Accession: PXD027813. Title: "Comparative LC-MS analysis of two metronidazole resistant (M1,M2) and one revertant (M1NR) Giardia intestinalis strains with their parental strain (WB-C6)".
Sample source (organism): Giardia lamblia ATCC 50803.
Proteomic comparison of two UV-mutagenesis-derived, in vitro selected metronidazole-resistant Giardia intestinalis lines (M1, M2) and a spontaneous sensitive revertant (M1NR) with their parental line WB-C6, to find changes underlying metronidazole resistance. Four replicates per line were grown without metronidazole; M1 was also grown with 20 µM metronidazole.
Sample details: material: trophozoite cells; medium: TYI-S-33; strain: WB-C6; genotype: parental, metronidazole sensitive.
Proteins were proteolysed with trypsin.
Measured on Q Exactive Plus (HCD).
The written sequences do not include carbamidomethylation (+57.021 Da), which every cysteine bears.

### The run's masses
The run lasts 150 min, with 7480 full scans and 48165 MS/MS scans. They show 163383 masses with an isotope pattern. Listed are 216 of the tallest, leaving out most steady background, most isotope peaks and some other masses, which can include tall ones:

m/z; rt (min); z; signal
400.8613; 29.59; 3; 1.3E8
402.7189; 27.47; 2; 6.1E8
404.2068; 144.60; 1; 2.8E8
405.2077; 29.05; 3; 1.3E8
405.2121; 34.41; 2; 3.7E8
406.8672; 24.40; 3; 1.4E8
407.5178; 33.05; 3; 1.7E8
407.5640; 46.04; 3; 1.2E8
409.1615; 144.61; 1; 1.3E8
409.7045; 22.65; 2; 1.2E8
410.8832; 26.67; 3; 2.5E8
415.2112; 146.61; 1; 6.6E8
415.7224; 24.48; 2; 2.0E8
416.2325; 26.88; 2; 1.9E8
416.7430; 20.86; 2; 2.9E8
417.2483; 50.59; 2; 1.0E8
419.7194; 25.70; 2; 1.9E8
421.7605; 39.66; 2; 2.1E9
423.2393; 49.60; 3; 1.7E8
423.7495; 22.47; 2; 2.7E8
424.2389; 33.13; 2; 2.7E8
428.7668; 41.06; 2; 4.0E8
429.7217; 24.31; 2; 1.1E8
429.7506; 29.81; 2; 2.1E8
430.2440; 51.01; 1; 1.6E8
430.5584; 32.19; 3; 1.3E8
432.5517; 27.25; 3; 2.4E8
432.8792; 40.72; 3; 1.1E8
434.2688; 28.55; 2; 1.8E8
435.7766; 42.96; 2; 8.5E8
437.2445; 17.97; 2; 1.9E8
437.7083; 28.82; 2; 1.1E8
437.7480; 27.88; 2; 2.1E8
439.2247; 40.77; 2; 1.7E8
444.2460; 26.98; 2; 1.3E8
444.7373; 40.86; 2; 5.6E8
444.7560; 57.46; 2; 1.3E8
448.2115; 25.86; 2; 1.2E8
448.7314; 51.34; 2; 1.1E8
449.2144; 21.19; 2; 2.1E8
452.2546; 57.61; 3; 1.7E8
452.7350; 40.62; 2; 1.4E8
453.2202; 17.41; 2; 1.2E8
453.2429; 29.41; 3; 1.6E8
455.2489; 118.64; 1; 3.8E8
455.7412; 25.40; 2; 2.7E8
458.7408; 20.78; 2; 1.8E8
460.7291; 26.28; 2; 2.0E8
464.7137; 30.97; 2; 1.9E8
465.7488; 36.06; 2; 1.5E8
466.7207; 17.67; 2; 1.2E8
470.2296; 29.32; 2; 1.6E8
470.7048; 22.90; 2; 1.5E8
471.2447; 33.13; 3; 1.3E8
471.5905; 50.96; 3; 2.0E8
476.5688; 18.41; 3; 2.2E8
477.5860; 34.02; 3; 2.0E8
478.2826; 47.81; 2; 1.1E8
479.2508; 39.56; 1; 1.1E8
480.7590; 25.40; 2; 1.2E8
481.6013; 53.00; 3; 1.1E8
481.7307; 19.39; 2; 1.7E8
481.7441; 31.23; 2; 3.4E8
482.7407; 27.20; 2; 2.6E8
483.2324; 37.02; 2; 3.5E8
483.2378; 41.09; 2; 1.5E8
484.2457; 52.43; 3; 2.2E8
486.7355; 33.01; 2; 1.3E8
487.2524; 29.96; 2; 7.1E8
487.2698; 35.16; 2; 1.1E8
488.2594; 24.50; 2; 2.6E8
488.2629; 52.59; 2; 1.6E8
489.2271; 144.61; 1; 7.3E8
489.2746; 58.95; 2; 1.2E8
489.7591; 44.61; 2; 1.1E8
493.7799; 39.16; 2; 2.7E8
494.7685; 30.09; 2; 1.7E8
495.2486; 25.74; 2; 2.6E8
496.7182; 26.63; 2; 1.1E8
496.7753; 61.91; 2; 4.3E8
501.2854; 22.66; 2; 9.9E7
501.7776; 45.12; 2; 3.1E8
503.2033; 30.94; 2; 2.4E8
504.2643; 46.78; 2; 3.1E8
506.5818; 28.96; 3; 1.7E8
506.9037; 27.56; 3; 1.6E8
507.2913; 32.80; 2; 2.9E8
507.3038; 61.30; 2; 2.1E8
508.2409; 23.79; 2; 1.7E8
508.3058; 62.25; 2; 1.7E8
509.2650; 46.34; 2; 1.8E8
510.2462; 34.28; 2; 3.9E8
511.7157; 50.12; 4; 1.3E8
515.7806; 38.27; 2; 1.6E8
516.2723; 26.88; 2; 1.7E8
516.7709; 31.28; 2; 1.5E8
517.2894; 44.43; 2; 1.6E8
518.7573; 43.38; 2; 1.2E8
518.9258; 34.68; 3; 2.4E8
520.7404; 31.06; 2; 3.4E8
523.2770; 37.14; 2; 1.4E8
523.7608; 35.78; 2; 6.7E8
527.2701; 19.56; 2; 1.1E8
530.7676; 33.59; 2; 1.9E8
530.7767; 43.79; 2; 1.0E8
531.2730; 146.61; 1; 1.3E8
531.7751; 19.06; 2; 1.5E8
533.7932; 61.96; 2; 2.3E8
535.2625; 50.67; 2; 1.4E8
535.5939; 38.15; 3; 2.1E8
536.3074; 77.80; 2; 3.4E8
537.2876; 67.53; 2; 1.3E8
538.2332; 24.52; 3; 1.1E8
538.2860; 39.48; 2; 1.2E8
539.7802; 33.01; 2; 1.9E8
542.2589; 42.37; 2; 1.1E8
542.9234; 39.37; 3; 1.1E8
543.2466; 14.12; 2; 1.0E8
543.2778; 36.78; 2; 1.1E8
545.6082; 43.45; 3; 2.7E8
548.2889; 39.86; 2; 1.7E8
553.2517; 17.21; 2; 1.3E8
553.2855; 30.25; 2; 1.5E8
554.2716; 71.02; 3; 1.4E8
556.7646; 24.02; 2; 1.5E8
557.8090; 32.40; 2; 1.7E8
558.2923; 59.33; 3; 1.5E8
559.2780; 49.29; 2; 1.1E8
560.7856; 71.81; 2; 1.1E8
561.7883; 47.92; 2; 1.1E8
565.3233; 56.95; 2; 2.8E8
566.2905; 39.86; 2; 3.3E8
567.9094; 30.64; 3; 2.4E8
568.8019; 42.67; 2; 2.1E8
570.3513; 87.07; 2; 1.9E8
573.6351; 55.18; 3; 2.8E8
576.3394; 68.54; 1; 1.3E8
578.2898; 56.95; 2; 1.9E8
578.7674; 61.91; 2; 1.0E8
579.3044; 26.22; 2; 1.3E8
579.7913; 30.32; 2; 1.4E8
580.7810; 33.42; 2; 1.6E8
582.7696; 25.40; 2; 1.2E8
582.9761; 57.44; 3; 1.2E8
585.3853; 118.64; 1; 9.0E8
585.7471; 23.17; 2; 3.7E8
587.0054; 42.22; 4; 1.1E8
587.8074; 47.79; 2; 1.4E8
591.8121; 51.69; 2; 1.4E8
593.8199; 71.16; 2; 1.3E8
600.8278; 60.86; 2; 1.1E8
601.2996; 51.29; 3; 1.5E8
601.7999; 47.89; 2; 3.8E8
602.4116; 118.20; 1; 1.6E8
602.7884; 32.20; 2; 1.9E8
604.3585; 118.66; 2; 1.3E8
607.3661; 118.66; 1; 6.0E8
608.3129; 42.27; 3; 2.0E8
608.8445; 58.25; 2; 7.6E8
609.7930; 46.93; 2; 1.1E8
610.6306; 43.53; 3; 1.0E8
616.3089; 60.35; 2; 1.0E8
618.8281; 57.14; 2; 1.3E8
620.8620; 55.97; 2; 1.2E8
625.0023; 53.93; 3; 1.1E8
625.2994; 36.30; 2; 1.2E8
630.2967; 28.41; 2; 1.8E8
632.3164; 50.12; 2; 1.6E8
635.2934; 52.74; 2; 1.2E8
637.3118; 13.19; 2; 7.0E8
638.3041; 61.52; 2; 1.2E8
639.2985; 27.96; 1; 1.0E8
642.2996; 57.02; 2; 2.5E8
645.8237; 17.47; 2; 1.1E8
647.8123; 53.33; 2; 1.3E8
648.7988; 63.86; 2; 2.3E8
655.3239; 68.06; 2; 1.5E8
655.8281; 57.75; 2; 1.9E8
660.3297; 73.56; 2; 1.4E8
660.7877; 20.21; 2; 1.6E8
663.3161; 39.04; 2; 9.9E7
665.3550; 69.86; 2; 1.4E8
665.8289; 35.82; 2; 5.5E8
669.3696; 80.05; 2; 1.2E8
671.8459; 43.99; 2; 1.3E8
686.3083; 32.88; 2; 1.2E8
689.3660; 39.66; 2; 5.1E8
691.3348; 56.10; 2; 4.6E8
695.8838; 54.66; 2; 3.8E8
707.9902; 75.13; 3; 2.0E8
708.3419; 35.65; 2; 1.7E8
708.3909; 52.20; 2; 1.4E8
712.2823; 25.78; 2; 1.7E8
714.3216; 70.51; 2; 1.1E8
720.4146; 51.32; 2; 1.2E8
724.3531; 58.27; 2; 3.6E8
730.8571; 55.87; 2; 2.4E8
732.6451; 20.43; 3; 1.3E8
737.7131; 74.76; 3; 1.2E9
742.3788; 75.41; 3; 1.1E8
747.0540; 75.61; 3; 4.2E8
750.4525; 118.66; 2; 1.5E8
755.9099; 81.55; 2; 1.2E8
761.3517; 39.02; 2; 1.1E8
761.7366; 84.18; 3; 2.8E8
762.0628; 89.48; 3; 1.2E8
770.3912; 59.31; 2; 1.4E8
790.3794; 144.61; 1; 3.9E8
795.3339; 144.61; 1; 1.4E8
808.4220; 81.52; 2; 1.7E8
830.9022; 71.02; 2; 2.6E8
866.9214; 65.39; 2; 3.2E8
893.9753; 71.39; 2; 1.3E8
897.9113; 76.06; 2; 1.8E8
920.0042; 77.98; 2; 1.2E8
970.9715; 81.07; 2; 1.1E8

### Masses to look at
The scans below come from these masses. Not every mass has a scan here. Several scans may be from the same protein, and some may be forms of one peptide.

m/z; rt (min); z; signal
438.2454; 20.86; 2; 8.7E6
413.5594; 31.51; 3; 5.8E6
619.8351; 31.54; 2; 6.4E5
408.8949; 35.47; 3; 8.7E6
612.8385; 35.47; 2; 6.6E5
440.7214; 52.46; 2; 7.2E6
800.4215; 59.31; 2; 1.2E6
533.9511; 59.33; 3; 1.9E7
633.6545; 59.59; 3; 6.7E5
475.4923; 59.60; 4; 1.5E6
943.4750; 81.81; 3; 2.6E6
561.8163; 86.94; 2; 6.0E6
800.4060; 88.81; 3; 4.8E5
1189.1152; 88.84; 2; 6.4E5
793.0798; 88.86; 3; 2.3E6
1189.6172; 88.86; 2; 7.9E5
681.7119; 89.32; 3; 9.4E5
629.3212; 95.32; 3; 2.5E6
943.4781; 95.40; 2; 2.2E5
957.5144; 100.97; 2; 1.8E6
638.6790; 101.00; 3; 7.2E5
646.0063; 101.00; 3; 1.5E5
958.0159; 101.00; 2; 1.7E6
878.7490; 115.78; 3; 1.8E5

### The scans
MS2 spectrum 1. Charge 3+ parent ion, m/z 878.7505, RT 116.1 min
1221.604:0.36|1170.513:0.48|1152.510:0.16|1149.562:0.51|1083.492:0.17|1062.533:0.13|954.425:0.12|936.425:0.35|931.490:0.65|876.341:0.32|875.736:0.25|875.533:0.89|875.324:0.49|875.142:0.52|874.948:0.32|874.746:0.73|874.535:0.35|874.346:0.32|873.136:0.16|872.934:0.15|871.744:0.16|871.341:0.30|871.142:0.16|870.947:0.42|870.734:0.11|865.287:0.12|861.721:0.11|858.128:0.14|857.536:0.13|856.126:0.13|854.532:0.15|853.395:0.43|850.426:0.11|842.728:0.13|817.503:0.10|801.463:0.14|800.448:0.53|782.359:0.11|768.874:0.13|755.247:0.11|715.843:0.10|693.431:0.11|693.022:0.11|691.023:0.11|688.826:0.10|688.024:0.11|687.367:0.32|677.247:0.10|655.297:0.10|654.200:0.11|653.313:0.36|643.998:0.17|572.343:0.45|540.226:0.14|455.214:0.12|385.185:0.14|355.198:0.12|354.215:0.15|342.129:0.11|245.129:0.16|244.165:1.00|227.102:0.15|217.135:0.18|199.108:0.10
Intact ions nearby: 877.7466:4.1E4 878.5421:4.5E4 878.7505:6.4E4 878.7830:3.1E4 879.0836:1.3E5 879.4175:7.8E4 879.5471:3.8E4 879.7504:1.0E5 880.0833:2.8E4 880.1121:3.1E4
Peaks accounted for:
244.165  y(2)+
572.343  y(5)+
687.367  y(6)+
800.448  y(7)+
931.490  y(8)+
1062.533  y(9)+
1149.562  y(10)+
199.108  b(2)+
540.226  b(5)+
653.313  b(6)+
782.359  b(7)+
853.395  b(8)+
1083.492  b(10)+
1170.513  b(11)+
354.215  y(3)-H2O+
355.198  y(3)-NH3+
936.425  b(9)-H2O+
1152.510  b(11)-H2O+
342.129  int. PED
455.214  int. PEDI
655.297  int. PEDIEA
Match: PTPEDIEATESPFASMMLDSLQPK
How sure: 0.99

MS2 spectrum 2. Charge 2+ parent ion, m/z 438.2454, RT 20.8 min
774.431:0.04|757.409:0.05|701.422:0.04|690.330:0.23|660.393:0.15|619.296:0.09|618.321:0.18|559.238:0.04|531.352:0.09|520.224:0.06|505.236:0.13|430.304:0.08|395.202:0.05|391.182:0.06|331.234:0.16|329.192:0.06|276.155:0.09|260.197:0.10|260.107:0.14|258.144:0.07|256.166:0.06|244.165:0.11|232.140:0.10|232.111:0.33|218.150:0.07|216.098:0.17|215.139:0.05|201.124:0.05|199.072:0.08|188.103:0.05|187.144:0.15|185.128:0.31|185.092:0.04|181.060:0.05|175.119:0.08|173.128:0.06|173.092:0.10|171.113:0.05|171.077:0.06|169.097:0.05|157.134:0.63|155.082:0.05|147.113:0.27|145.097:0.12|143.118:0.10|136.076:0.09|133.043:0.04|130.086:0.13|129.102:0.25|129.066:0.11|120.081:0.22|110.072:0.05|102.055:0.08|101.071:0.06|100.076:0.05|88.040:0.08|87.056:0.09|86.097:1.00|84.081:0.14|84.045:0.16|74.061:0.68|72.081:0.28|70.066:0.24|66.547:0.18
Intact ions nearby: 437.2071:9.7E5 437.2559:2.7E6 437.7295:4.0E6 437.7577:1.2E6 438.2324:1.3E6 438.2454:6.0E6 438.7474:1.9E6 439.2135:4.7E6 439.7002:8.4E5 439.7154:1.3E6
Peaks accounted for:
147.113  y(1)+
260.197  y(2)+
331.234  y(3)+
430.304  y(4)+
531.352  y(5)+
660.393  y(6)+
774.431  y(7)+
216.098  b(2)+
129.102  y(1)-H2O+
130.086  y(1)-NH3+
757.409  y(7)-NH3+
199.072  b(2)-NH3+
74.061  a(1)+
188.103  a(2)+
72.081  Imm-V
84.045  Imm-E-H2O
84.081  Imm-K-NH3
86.097  Imm-L/I
87.056  Imm-N
102.055  Imm-E
Match: TNETVALK
How sure: 0.90
Not ruled out: TNETVAIK, probability 0.10
I/L variants: identical fragment masses.
Apparently also in the isolation window: ALAVEDEK, charge 2, m/z 437.73; its peaks: b(2)+ 185.128, b(3)+ 256.166, y(2)+ 276.155, y(3)+ 391.182, y(4)+ 520.224, y(5)+ 619.296, y(6)+ 690.330

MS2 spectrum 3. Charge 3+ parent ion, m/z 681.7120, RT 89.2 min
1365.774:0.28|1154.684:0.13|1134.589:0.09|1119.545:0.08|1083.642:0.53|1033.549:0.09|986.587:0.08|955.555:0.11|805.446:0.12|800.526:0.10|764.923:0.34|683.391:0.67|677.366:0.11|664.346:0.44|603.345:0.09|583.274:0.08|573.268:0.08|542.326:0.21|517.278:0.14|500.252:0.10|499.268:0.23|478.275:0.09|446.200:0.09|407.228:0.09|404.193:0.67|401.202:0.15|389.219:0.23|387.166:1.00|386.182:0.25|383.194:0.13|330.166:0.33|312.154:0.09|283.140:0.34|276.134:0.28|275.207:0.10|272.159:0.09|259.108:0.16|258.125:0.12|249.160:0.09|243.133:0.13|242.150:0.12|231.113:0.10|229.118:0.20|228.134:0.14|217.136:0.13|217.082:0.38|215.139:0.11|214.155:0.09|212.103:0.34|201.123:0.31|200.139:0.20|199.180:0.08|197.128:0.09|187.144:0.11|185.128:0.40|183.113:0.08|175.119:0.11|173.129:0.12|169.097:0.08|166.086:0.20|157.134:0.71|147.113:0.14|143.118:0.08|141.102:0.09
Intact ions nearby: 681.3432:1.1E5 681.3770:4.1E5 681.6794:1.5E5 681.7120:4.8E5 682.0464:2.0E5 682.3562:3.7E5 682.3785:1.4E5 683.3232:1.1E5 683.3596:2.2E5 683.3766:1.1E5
Peaks accounted for:
147.113  y(1)+
275.207  y(2)+
800.526  y(7)+
986.587  y(9)+
1083.642  y(10)+
542.326  y(10)++
1154.684  y(11)+
1365.774  y(13)+
683.391  y(13)++
764.923  y(14)++
185.128  b(2)+
272.159  b(3)+
401.202  b(4)+
383.194  b(4)-H2O+
157.134  a(2)+
283.140  int. PNA
312.154  int. LSE-H2O
330.166  int. LSE
446.200  int. YPNA
583.274  int. PADALD
Match: ALSEIYPNAPADALDLLKK picked at isotope +1
How sure: 0.99

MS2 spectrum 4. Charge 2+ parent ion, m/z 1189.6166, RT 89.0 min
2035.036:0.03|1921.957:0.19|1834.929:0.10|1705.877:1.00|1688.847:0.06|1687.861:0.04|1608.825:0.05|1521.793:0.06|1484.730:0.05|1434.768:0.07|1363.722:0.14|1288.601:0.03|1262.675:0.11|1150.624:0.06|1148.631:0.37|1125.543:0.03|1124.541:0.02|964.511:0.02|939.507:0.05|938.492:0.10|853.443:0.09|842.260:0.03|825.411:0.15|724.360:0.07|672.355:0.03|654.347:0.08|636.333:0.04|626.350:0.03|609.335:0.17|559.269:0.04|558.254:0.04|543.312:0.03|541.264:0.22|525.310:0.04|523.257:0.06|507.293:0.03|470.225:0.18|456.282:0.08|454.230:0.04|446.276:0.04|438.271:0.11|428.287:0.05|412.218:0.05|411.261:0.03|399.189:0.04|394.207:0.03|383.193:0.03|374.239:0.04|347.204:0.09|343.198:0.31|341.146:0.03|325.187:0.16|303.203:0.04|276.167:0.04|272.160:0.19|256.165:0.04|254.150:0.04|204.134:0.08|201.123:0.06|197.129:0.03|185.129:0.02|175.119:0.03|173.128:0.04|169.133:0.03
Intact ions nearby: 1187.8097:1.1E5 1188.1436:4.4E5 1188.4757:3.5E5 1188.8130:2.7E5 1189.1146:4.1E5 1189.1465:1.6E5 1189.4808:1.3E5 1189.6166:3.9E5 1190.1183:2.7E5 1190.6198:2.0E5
Peaks accounted for:
175.119  y(1)+
276.167  y(2)+
347.204  y(3)+
446.276  y(4)+
609.335  y(5)+
724.360  y(6)+
825.411  y(7)+
938.492  y(8)+
1148.631  y(10)+
1262.675  y(11)+
1363.722  y(12)+
1434.768  y(13)+
1521.793  y(14)+
1608.825  y(15)+
1705.877  y(16)+
853.443  y(16)++
1834.929  y(17)+
1921.957  y(18)+
2035.036  y(19)+
201.123  b(2)+
272.160  b(3)+
343.198  b(4)+
456.282  b(5)+
543.312  b(6)+
672.355  b(7)+
1687.861  y(16)-H2O+
1688.847  y(16)-NH3+
254.150  b(3)-H2O+
325.187  b(4)-H2O+
438.271  b(5)-H2O+
654.347  b(7)-H2O+
173.128  a(2)+
428.287  a(5)+
185.129  int. IA
256.165  int. IAA
558.254  int. PSSATN
Match: SIAALSEPSSATNPILTDYVATR picked at isotope +1
How sure: 0.99

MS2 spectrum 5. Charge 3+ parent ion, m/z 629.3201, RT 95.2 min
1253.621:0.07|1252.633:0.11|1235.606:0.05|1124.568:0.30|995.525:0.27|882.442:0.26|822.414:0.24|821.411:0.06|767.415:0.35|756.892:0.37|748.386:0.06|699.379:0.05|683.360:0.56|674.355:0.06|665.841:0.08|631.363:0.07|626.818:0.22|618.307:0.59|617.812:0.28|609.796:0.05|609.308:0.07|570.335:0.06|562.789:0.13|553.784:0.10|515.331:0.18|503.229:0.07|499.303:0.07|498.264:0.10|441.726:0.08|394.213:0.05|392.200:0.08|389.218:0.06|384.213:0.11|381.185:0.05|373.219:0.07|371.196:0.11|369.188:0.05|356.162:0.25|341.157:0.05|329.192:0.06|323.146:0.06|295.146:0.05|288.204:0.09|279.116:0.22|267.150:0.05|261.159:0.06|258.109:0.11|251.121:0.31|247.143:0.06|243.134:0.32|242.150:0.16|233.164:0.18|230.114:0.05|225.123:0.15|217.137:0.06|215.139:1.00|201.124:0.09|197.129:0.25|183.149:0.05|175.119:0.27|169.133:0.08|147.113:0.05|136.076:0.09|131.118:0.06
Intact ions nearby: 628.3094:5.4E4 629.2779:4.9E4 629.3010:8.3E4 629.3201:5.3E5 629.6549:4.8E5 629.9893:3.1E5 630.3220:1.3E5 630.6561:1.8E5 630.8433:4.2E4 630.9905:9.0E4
Peaks accounted for:
175.119  y(1)+
288.204  y(2)+
515.331  y(4)+
767.415  y(6)+
384.213  y(6)++
882.442  y(7)+
441.726  y(7)++
995.525  y(8)+
498.264  y(8)++
1124.568  y(9)+
562.789  y(9)++
1252.633  y(10)+
626.818  y(10)++
683.360  y(11)++
756.892  y(12)++
822.414  y(13)++
243.134  b(2)+
553.784  y(9)-H2O++
1235.606  y(10)-NH3+
617.812  y(10)-H2O++
618.307  y(10)-NH3++
674.355  y(11)-H2O++
748.386  y(12)-NH3++
225.123  b(2)-H2O+
356.162  b(3)-H2O+
503.229  b(4)-H2O+
215.139  a(2)+
230.114  int. QE-CO
233.164  int. FL-CO
242.150  int. LQ
251.121  int. MF-CO
258.109  int. QE
261.159  int. FL
279.116  int. MF
371.196  int. LQE
389.218  int. FLQ
392.200  int. IMF
Match: EIMFLQELDHDNIIR
How sure: 0.99

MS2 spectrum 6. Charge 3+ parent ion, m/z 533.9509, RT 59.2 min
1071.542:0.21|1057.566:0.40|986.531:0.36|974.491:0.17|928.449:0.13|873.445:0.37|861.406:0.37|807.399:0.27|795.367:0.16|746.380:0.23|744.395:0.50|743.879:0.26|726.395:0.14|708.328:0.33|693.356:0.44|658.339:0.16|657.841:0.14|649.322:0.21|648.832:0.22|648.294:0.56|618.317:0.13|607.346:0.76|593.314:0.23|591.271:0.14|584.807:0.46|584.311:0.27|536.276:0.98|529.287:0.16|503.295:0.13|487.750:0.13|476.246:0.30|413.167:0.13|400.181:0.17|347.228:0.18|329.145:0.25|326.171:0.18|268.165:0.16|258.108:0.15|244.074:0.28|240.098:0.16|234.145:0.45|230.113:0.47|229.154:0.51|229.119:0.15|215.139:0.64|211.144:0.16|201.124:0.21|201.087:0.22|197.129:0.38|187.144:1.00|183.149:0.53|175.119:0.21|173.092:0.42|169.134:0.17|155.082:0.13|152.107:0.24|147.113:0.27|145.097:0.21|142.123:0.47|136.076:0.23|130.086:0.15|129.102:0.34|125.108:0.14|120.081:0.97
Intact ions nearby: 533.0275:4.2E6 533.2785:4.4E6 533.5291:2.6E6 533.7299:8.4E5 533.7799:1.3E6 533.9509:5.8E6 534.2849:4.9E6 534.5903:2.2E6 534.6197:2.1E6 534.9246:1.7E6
Peaks accounted for:
147.113  y(1)+
234.145  y(2)+
347.228  y(3)+
607.346  y(5)+
873.445  y(7)+
986.531  y(8)+
1057.566  y(9)+
529.287  y(9)++
593.314  y(10)++
657.841  y(11)++
693.356  y(12)++
743.879  y(13)++
215.139  b(2)+
129.102  y(1)-H2O+
130.086  y(1)-NH3+
726.395  y(6)-H2O+
584.311  y(10)-H2O++
584.807  y(10)-NH3++
648.832  y(11)-H2O++
649.322  y(11)-NH3++
197.129  b(2)-H2O+
268.165  b(3)-H2O+
187.144  a(2)+
145.097  int. TA-CO
155.082  int. TA-H2O
173.092  int. TA
201.087  int. AE
201.124  int. LS
230.113  int. EQ-CO
240.098  int. EQ-H2O
258.108  int. EQ
329.145  int. AEQ
400.181  int. AEQA
136.076  Imm-Y
658.339  y(11)++ M+1
Match: LTAEQALEHPYLSK
How sure: 0.99
Apparently also in the isolation window: VQDHLDVFGDSVDR, charge 3, m/z 534.59; its peaks: y(1)+ 175.119, y(4)+ 476.246, y(5)+ 591.271, y(6)+ 648.294, b(6)+ 708.328, y(7)+ 795.367, b(7)+ 807.399

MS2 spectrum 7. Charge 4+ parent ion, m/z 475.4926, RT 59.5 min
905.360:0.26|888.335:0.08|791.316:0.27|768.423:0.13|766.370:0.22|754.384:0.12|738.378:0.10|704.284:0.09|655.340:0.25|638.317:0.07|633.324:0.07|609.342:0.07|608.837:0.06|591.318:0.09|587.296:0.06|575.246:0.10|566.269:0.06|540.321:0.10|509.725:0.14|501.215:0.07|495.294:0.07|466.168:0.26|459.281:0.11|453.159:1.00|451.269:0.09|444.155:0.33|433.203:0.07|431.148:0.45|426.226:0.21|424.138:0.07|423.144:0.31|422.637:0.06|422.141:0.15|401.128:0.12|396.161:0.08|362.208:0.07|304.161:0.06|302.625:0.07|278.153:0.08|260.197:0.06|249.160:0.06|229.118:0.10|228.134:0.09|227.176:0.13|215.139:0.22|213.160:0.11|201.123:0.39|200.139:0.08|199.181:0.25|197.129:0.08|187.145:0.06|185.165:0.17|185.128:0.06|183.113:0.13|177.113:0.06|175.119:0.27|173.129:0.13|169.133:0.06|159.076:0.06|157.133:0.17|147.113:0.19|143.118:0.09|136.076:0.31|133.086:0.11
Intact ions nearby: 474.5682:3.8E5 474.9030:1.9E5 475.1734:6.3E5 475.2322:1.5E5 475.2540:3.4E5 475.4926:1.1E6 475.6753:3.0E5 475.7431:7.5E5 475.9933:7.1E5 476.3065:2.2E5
Peaks accounted for:
147.113  y(1)+
278.153  y(2)+
575.246  y(4)+
704.284  y(5)+
791.316  y(6)+
396.161  y(6)++
905.360  y(7)+
509.725  y(8)++
566.269  y(9)++
229.118  b(2)+
655.340  b(6)+
768.423  b(7)+
888.335  y(7)-NH3+
501.215  y(8)-NH3++
638.317  b(6)-NH3+
201.123  a(2)+
Match: DLKPSNLLLNSECHMK
How sure: 0.99

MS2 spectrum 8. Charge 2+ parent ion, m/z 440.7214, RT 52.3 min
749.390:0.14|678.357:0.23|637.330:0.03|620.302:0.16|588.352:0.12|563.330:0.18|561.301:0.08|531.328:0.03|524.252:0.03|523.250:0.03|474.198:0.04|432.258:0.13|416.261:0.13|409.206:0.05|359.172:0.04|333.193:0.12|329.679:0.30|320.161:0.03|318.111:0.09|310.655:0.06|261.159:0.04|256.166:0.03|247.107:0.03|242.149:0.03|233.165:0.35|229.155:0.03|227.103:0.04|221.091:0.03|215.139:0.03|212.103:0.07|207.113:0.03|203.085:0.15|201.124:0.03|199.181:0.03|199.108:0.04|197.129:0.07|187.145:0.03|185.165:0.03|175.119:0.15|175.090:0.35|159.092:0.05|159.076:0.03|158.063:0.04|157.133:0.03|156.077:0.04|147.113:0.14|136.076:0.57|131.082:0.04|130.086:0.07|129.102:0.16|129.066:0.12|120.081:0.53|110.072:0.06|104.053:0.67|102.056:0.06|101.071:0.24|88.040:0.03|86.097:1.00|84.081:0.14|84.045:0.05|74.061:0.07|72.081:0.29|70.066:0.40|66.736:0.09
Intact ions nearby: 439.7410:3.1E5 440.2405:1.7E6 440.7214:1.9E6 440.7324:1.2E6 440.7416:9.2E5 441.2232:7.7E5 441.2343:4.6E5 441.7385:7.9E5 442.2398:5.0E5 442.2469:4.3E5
Peaks accounted for:
175.119  y(1)+
416.261  y(4)+
563.330  y(5)+
678.357  y(6)+
749.390  y(7)+
203.085  b(2)+
318.111  b(3)+
175.090  a(2)+
242.149  int. GLA
86.097  Imm-L/I
88.040  Imm-D
104.053  Imm-M
120.081  Imm-F
Match: MADFGLAR
How sure: 0.99

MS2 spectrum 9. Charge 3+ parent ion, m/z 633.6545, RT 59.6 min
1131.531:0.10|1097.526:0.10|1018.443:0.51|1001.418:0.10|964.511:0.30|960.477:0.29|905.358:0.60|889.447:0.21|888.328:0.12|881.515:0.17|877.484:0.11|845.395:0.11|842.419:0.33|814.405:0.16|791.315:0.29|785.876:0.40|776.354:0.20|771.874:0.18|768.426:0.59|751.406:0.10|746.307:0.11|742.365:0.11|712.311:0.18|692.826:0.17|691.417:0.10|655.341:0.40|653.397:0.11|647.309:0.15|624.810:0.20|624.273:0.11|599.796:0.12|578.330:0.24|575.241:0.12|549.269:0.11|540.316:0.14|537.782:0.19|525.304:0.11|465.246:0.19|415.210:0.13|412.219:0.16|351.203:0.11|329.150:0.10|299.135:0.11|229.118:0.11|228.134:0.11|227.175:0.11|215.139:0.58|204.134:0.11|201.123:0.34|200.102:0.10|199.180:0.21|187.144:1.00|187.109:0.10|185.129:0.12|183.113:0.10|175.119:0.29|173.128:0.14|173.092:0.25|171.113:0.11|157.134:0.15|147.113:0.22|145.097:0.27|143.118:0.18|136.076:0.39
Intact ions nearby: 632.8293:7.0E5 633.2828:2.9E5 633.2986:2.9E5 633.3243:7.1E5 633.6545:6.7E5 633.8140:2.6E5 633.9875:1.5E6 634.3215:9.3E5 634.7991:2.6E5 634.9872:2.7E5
The same neutral mass as scan 7, at another charge and at about the same time. Recurring here: that scan's b(2)+, b(6)+, b(7)+, y(1)+, y(4)+, y(6)+ and y(7)+.
Peaks accounted for:
147.113  y(1)+
415.210  y(3)+
575.241  y(4)+
791.315  y(6)+
905.358  y(7)+
1018.443  y(8)+
1131.531  y(9)+
771.874  y(13)++
229.118  b(2)+
655.341  b(6)+
768.426  b(7)+
881.515  b(8)+
888.328  y(7)-NH3+
1001.418  y(8)-NH3+
751.406  b(7)-NH3+
201.123  a(2)+
299.135  int. PSN
412.219  int. PSNL
525.304  int. PSNLL
Match: DLKPSNLLLNSECHMK
How sure: 0.99

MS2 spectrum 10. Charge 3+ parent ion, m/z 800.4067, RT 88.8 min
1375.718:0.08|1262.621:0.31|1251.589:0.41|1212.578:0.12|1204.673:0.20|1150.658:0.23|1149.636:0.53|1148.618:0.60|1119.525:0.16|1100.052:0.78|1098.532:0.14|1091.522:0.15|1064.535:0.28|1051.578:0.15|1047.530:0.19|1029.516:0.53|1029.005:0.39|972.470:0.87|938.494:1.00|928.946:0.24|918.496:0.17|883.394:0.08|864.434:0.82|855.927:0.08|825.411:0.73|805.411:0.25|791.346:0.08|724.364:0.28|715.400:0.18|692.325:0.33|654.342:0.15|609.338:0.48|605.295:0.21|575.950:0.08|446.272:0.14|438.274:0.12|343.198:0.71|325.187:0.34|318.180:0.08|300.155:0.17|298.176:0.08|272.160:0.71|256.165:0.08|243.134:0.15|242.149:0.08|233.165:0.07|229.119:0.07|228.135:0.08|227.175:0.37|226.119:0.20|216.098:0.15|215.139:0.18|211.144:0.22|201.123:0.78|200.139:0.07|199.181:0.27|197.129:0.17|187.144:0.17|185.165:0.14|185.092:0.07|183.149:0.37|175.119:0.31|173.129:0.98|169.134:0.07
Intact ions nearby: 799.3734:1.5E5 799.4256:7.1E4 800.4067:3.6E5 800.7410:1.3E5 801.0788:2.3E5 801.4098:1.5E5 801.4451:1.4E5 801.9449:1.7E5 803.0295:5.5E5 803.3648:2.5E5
Peaks accounted for:
175.119  y(1)+
446.272  y(4)+
609.338  y(5)+
724.364  y(6)+
825.411  y(7)+
938.494  y(8)+
1051.578  y(9)+
1148.618  y(10)+
928.946  y(17)++
972.470  y(18)++
1029.005  y(19)++
1064.535  y(20)++
1100.052  y(21)++
201.123  b(2)+
272.160  b(3)+
343.198  b(4)+
1251.589  b(13)+
1091.522  y(21)-NH3++
325.187  b(4)-H2O+
438.274  b(5)-H2O+
1119.525  b(12)-H2O+
173.129  a(2)+
183.149  int. PI-CO
185.092  int. PS
187.144  int. LT-CO
197.129  int. LT-H2O
199.181  int. IL-CO
211.144  int. PI
215.139  int. LT
216.098  int. TN
227.175  int. IL
256.165  int. IAA
Match: SIAALSEPSSATNPILTDYVATR with a sodium ion in place of a proton (+21.982 Da) (unlocalised)
How sure: 0.90

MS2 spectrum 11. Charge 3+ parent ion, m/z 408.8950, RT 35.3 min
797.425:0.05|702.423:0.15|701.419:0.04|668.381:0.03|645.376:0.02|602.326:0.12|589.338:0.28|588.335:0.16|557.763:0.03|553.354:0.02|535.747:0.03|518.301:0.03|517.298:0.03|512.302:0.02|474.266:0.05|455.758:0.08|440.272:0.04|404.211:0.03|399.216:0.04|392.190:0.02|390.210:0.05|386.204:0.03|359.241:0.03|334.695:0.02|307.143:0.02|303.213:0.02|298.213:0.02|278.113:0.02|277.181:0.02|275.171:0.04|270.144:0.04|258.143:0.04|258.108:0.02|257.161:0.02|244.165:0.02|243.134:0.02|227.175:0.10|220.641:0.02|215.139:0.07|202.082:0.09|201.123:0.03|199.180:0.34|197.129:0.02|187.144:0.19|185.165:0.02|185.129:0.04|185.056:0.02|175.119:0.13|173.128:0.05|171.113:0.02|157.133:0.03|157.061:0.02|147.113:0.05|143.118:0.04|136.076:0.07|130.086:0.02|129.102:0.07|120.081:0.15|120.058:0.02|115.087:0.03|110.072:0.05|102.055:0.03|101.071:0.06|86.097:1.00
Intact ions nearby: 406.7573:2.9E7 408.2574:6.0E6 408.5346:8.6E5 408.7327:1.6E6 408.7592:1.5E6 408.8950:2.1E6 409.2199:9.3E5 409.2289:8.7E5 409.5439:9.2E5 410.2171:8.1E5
Peaks accounted for:
175.119  y(1)+
303.213  y(2)+
440.272  y(3)+
220.641  y(3)++
553.354  y(4)+
277.181  y(4)++
668.381  y(5)+
334.695  y(5)++
797.425  y(6)+
399.216  y(6)++
455.758  y(7)++
512.302  y(8)++
202.082  b(2)+
390.210  y(6)-H2O++
185.056  b(2)-NH3+
86.097  Imm-L/I
102.055  Imm-E
110.072  Imm-H
Match: SNILEDIHKR
How sure: 0.99
Apparently also in the isolation window: ILALEQK, charge 2, m/z 407.76; its peaks: y(1)+ 147.113, b(2)+ 227.175, y(2)+ 275.171, b(3)+ 298.213, y(3)+ 404.211, y(4)+ 517.298, y(5)+ 588.335, y(6)+ 701.419

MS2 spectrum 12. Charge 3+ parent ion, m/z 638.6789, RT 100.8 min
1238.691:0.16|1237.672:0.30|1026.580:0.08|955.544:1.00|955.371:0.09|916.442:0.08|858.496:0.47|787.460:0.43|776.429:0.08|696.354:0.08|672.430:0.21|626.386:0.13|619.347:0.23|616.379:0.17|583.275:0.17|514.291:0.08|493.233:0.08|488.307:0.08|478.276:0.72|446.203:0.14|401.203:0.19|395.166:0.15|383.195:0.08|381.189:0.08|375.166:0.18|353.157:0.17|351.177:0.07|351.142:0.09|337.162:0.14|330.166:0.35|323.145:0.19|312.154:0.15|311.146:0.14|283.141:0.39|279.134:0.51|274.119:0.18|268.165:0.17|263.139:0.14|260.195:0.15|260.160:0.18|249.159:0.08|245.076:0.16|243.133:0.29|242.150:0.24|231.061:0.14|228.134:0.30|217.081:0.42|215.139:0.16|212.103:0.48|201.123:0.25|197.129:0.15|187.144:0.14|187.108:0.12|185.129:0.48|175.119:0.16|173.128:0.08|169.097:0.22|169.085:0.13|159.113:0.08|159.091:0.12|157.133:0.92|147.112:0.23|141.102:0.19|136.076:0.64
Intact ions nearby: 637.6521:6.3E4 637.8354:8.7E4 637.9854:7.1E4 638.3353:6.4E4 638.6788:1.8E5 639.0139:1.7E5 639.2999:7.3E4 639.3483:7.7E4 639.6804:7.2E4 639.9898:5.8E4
Peaks accounted for:
147.112  y(1)+
260.195  y(2)+
187.144  y(3)++
488.307  y(4)+
672.430  y(6)+
787.460  y(7)+
858.496  y(8)+
955.544  y(9)+
478.276  y(9)++
1026.580  y(10)+
1237.672  y(12)+
619.347  y(12)++
185.129  b(2)+
401.203  b(4)+
514.291  b(5)+
383.195  b(4)-H2O+
157.133  a(2)+
141.102  int. AP-CO
169.097  int. AP
173.128  int. LS-CO
201.123  int. LS
212.103  int. PN
215.139  int. EI-CO
217.081  int. SE
243.133  int. EI
283.141  int. PNA
312.154  int. LSE-H2O
330.166  int. LSE
375.166  int. YPN
446.203  int. YPNA
583.275  int. PADALD
136.076  Imm-Y
Match: ALSEIYPNAPADALDLLK
How sure: 0.99

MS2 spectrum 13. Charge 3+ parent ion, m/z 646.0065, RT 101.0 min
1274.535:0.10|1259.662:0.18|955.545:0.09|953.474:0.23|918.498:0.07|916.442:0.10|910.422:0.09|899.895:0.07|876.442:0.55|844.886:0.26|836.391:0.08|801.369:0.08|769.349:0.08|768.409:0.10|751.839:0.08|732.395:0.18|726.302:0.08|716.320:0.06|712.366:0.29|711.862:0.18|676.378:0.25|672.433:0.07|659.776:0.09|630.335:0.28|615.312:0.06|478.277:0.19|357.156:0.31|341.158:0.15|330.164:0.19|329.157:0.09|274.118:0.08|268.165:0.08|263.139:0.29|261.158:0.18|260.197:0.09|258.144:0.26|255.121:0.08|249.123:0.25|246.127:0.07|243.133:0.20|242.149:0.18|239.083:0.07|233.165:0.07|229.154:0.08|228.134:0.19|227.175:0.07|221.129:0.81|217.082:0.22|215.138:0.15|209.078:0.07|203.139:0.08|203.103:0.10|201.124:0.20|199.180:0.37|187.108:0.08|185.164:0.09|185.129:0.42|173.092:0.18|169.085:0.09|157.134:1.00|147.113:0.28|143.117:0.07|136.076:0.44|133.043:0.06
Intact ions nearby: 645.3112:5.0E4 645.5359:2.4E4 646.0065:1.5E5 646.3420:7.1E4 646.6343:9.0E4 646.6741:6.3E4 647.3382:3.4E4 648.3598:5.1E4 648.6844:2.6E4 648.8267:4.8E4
Peaks accounted for: nothing assigned
Match: unknown

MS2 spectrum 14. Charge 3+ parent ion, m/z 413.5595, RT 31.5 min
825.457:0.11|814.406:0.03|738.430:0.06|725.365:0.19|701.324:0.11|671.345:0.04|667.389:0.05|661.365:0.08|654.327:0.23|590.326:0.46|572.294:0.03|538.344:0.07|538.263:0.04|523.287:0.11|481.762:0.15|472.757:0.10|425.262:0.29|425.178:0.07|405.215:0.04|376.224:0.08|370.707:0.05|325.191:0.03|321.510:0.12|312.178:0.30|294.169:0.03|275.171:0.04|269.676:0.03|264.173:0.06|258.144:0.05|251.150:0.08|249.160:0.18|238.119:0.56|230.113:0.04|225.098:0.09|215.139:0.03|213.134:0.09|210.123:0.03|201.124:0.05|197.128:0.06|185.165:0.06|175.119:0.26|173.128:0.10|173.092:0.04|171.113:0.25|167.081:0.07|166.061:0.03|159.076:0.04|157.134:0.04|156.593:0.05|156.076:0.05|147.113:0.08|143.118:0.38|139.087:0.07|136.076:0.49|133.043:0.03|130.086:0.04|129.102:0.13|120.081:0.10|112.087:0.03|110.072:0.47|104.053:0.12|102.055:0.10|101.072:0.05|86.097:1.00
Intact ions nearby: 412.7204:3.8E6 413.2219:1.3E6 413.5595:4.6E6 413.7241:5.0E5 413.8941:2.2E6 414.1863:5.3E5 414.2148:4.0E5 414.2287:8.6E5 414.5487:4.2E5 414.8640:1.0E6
Peaks accounted for:
175.119  y(1)+
312.178  y(2)+
156.593  y(2)++
425.262  y(3)+
213.134  y(3)++
538.344  y(4)+
269.676  y(4)++
667.389  y(5)+
738.430  y(6)+
825.457  y(7)+
481.762  y(8)++
321.510  y(8)+++
701.324  b(6)+
814.406  b(7)+
294.169  y(2)-H2O+
325.191  y(5)-H2O++
472.757  y(8)-H2O++
249.160  a(2)+
159.076  int. SA
225.098  int. HS
251.150  int. LH
425.178  int. HSAE
86.097  Imm-L/I
102.055  Imm-E
110.072  Imm-H
112.087  Imm-R-NH3
136.076  Imm-Y
Match: YLHSAEILHR
How sure: 0.99

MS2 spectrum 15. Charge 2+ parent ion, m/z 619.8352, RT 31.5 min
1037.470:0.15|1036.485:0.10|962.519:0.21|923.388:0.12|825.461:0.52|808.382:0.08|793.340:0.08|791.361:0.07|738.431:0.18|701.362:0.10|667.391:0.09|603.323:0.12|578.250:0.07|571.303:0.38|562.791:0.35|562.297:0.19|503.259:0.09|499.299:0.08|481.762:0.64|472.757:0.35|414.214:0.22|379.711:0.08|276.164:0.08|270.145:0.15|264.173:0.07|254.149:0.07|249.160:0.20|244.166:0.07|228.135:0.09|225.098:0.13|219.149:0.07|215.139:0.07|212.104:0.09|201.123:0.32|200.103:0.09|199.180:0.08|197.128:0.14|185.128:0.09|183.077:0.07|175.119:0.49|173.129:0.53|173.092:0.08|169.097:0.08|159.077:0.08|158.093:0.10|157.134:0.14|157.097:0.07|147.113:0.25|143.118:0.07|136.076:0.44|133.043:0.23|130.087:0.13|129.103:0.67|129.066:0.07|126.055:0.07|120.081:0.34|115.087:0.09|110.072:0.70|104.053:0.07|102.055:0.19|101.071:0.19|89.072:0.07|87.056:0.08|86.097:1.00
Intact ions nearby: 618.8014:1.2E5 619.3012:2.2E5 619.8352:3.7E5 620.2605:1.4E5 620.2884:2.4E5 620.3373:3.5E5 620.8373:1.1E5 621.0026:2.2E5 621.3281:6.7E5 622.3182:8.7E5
Same neutral mass as scan 14, in a different charge state and at about the same time. Recurring here: that scan's y(1)+, y(5)+, y(6)+, y(7)+ and y(8)++.
Peaks accounted for:
175.119  y(1)+
667.391  y(5)+
738.431  y(6)+
825.461  y(7)+
962.519  y(8)+
481.762  y(8)++
414.214  b(3)+
158.093  y(1)-NH3+
472.757  y(8)-H2O++
249.160  a(2)+
159.077  int. SA
225.098  int. HS
86.097  Imm-L/I
102.055  Imm-E
110.072  Imm-H
136.076  Imm-Y
Match: YLHSAEILHR
How sure: 0.99

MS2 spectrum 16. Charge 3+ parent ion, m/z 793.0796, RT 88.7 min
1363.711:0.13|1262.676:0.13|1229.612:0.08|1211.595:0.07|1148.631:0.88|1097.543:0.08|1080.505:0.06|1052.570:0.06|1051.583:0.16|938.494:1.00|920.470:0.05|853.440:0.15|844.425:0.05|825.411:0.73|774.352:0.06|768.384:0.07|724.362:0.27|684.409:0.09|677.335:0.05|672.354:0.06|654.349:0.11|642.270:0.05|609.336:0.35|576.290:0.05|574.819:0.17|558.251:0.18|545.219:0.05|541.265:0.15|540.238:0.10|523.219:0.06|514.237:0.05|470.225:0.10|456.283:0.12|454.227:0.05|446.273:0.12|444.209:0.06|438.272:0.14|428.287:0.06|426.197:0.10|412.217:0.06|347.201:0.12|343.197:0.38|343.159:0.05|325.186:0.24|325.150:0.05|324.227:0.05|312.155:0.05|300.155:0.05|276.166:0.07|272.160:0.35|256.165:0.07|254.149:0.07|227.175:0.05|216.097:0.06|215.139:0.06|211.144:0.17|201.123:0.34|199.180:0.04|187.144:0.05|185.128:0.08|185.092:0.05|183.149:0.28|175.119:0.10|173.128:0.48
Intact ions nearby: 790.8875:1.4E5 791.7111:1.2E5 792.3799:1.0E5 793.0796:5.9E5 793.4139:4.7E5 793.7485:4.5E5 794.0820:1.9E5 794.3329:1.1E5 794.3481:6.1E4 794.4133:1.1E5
Against scan 10, this peptide measures about 21.98 Da lighter. Recurring here: that scan's y(1)+, y(4)+, y(5)+, y(6)+, y(7)+, y(8)+, y(9)+ and y(10)+. Shifted by that mass: that scan's b(13)+ to 1229.612.
Peaks accounted for:
175.119  y(1)+
276.166  y(2)+
347.201  y(3)+
446.273  y(4)+
609.336  y(5)+
724.362  y(6)+
825.411  y(7)+
938.494  y(8)+
1051.583  y(9)+
1148.631  y(10)+
574.819  y(10)++
1262.676  y(11)+
1363.711  y(12)+
853.440  y(16)++
201.123  b(2)+
272.160  b(3)+
343.197  b(4)+
456.283  b(5)+
672.354  b(7)+
1229.612  b(13)+
254.149  b(3)-H2O+
325.186  b(4)-H2O+
438.272  b(5)-H2O+
654.349  b(7)-H2O+
1097.543  b(12)-H2O+
1211.595  b(13)-H2O+
173.128  a(2)+
428.287  a(5)+
183.149  int. PI-CO
185.092  int. PS
185.128  int. IA
187.144  int. LT-CO
199.180  int. IL-CO
211.144  int. PI
215.139  int. LT
216.097  int. TN
227.175  int. IL
256.165  int. IAA
324.227  int. PIL
343.159  int. PSSA
444.209  int. PSSAT
558.251  int. PSSATN
Match: SIAALSEPSSATNPILTDYVATR
How sure: 0.99

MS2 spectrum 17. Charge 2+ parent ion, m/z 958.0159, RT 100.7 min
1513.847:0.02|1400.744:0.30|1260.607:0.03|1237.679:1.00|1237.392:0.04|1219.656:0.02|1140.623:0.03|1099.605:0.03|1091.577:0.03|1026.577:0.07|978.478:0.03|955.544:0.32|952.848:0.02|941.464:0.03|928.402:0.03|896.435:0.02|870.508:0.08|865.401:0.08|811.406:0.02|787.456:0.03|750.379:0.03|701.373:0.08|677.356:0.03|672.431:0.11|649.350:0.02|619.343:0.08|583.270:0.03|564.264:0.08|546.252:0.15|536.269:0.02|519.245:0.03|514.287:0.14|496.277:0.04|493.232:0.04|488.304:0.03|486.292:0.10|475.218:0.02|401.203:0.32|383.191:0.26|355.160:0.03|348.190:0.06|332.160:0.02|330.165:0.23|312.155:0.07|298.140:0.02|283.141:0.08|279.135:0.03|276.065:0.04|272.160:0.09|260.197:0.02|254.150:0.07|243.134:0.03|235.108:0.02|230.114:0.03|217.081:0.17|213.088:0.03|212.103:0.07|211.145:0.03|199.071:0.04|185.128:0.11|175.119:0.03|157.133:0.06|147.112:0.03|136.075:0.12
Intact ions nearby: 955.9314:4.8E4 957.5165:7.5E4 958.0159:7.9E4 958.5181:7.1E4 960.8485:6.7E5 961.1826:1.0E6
Peaks accounted for:
147.112  y(1)+
260.197  y(2)+
488.304  y(4)+
672.431  y(6)+
787.456  y(7)+
955.544  y(9)+
1026.577  y(10)+
1140.623  y(11)+
1237.679  y(12)+
619.343  y(12)++
1400.744  y(13)+
185.128  b(2)+
272.160  b(3)+
401.203  b(4)+
514.287  b(5)+
677.356  b(6)+
1219.656  y(12)-H2O+
254.150  b(3)-H2O+
383.191  b(4)-H2O+
496.277  b(5)-H2O+
941.464  b(9)-H2O+
157.133  a(2)+
486.292  a(5)+
199.071  int. SE-H2O
212.103  int. PN
217.081  int. SE
243.134  int. EI
283.141  int. PNA
312.155  int. LSE-H2O
330.165  int. LSE
355.160  int. APAD
493.232  int. SEIY
583.270  int. PADALD
136.075  Imm-Y
Match: ALSEIYPNAPADALDLLK picked at isotope +1
How sure: 0.99

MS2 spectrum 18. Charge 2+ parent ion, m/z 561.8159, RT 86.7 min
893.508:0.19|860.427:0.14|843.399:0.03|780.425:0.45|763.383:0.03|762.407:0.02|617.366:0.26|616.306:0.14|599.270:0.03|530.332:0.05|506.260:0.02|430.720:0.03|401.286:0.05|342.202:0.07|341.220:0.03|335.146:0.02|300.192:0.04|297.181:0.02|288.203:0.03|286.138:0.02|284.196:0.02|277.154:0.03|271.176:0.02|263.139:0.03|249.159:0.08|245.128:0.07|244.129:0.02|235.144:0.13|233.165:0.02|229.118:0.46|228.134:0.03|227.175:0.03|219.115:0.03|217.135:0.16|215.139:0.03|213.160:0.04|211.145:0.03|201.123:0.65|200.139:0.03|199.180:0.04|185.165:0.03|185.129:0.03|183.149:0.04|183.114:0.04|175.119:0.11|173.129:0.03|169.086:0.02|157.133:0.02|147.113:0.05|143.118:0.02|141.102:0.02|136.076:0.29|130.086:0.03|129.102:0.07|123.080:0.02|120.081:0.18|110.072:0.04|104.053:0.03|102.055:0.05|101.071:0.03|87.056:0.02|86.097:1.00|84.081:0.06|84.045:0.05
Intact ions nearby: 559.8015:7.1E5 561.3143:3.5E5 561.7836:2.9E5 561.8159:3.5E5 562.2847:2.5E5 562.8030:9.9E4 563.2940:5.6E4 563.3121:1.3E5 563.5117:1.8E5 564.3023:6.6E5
Peaks accounted for:
175.119  y(1)+
288.203  y(2)+
401.286  y(3)+
530.332  y(4)+
617.366  y(5)+
780.425  y(6)+
893.508  y(7)+
229.118  b(2)+
342.202  b(3)+
271.176  y(2)-NH3+
762.407  y(6)-H2O+
201.123  a(2)+
199.180  int. LL-CO
227.175  int. LL
249.159  int. LY-CO
277.154  int. LY
84.045  Imm-E-H2O
86.097  Imm-L/I
102.055  Imm-E
136.076  Imm-Y
Match: DLLYSEILR picked at isotope +1
How sure: 0.99

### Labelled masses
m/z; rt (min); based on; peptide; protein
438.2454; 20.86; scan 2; TNETVALK; Mitogen-activated protein kinase (A8BS66)
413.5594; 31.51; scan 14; YLHSAEILHR; Mitogen-activated protein kinase (A8BS66)
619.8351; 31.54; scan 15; YLHSAEILHR; Mitogen-activated protein kinase (A8BS66)
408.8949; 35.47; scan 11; SNILEDIHKR; Mitogen-activated protein kinase (A8BS66)
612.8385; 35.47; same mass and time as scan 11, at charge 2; SNILEDIHKR; Mitogen-activated protein kinase (A8BS66)
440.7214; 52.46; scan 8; MADFGLAR; Mitogen-activated protein kinase (A8BS66)
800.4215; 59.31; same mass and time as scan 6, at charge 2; LTAEQALEHPYLSK; Mitogen-activated protein kinase (A8BS66)
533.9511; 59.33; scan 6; LTAEQALEHPYLSK; Mitogen-activated protein kinase (A8BS66)
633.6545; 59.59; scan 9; DLKPSNLLLNSECHMK; Mitogen-activated protein kinase (A8BS66)
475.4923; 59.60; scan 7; DLKPSNLLLNSECHMK; Mitogen-activated protein kinase (A8BS66)
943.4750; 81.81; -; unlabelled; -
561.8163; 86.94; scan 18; DLLYSEILR picked at isotope +1; Mitogen-activated protein kinase (A8BS66)
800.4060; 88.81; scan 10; SIAALSEPSSATNPILTDYVATR and a sodium ion in place of a proton (+21.982 Da), position not fixed by the fragments; Mitogen-activated protein kinase (A8BS66)
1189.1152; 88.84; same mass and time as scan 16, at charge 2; SIAALSEPSSATNPILTDYVATR; Mitogen-activated protein kinase (A8BS66)
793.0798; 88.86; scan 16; SIAALSEPSSATNPILTDYVATR; Mitogen-activated protein kinase (A8BS66)
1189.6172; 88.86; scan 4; SIAALSEPSSATNPILTDYVATR picked at isotope +1; Mitogen-activated protein kinase (A8BS66)
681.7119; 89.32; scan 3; ALSEIYPNAPADALDLLKK picked at isotope +1; Mitogen-activated protein kinase (A8BS66)
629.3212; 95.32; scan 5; EIMFLQELDHDNIIR; Mitogen-activated protein kinase (A8BS66)
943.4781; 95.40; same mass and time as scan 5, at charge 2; EIMFLQELDHDNIIR; Mitogen-activated protein kinase (A8BS66)
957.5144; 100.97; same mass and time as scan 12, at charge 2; ALSEIYPNAPADALDLLK; Mitogen-activated protein kinase (A8BS66)
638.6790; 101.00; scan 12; ALSEIYPNAPADALDLLK; Mitogen-activated protein kinase (A8BS66)
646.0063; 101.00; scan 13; unlabelled; -
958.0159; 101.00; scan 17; ALSEIYPNAPADALDLLK picked at isotope +1; Mitogen-activated protein kinase (A8BS66)
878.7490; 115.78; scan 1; PTPEDIEATESPFASMMLDSLQPK; Mitogen-activated protein kinase (A8BS66)

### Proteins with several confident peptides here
- Scans 1, 2, 3, 4, 5, 6, 7, 8, 9, 10, 11, 12, 14, 15, 16, 17 and 18: 12 peptides of Mitogen-activated protein kinase (GL50803_0022850, A8BS66). These scans cover residues 37-44, 62-76, 106-115, 127-183, 239-262, 266-284, 294-307 and 338-346 of its 360 residues.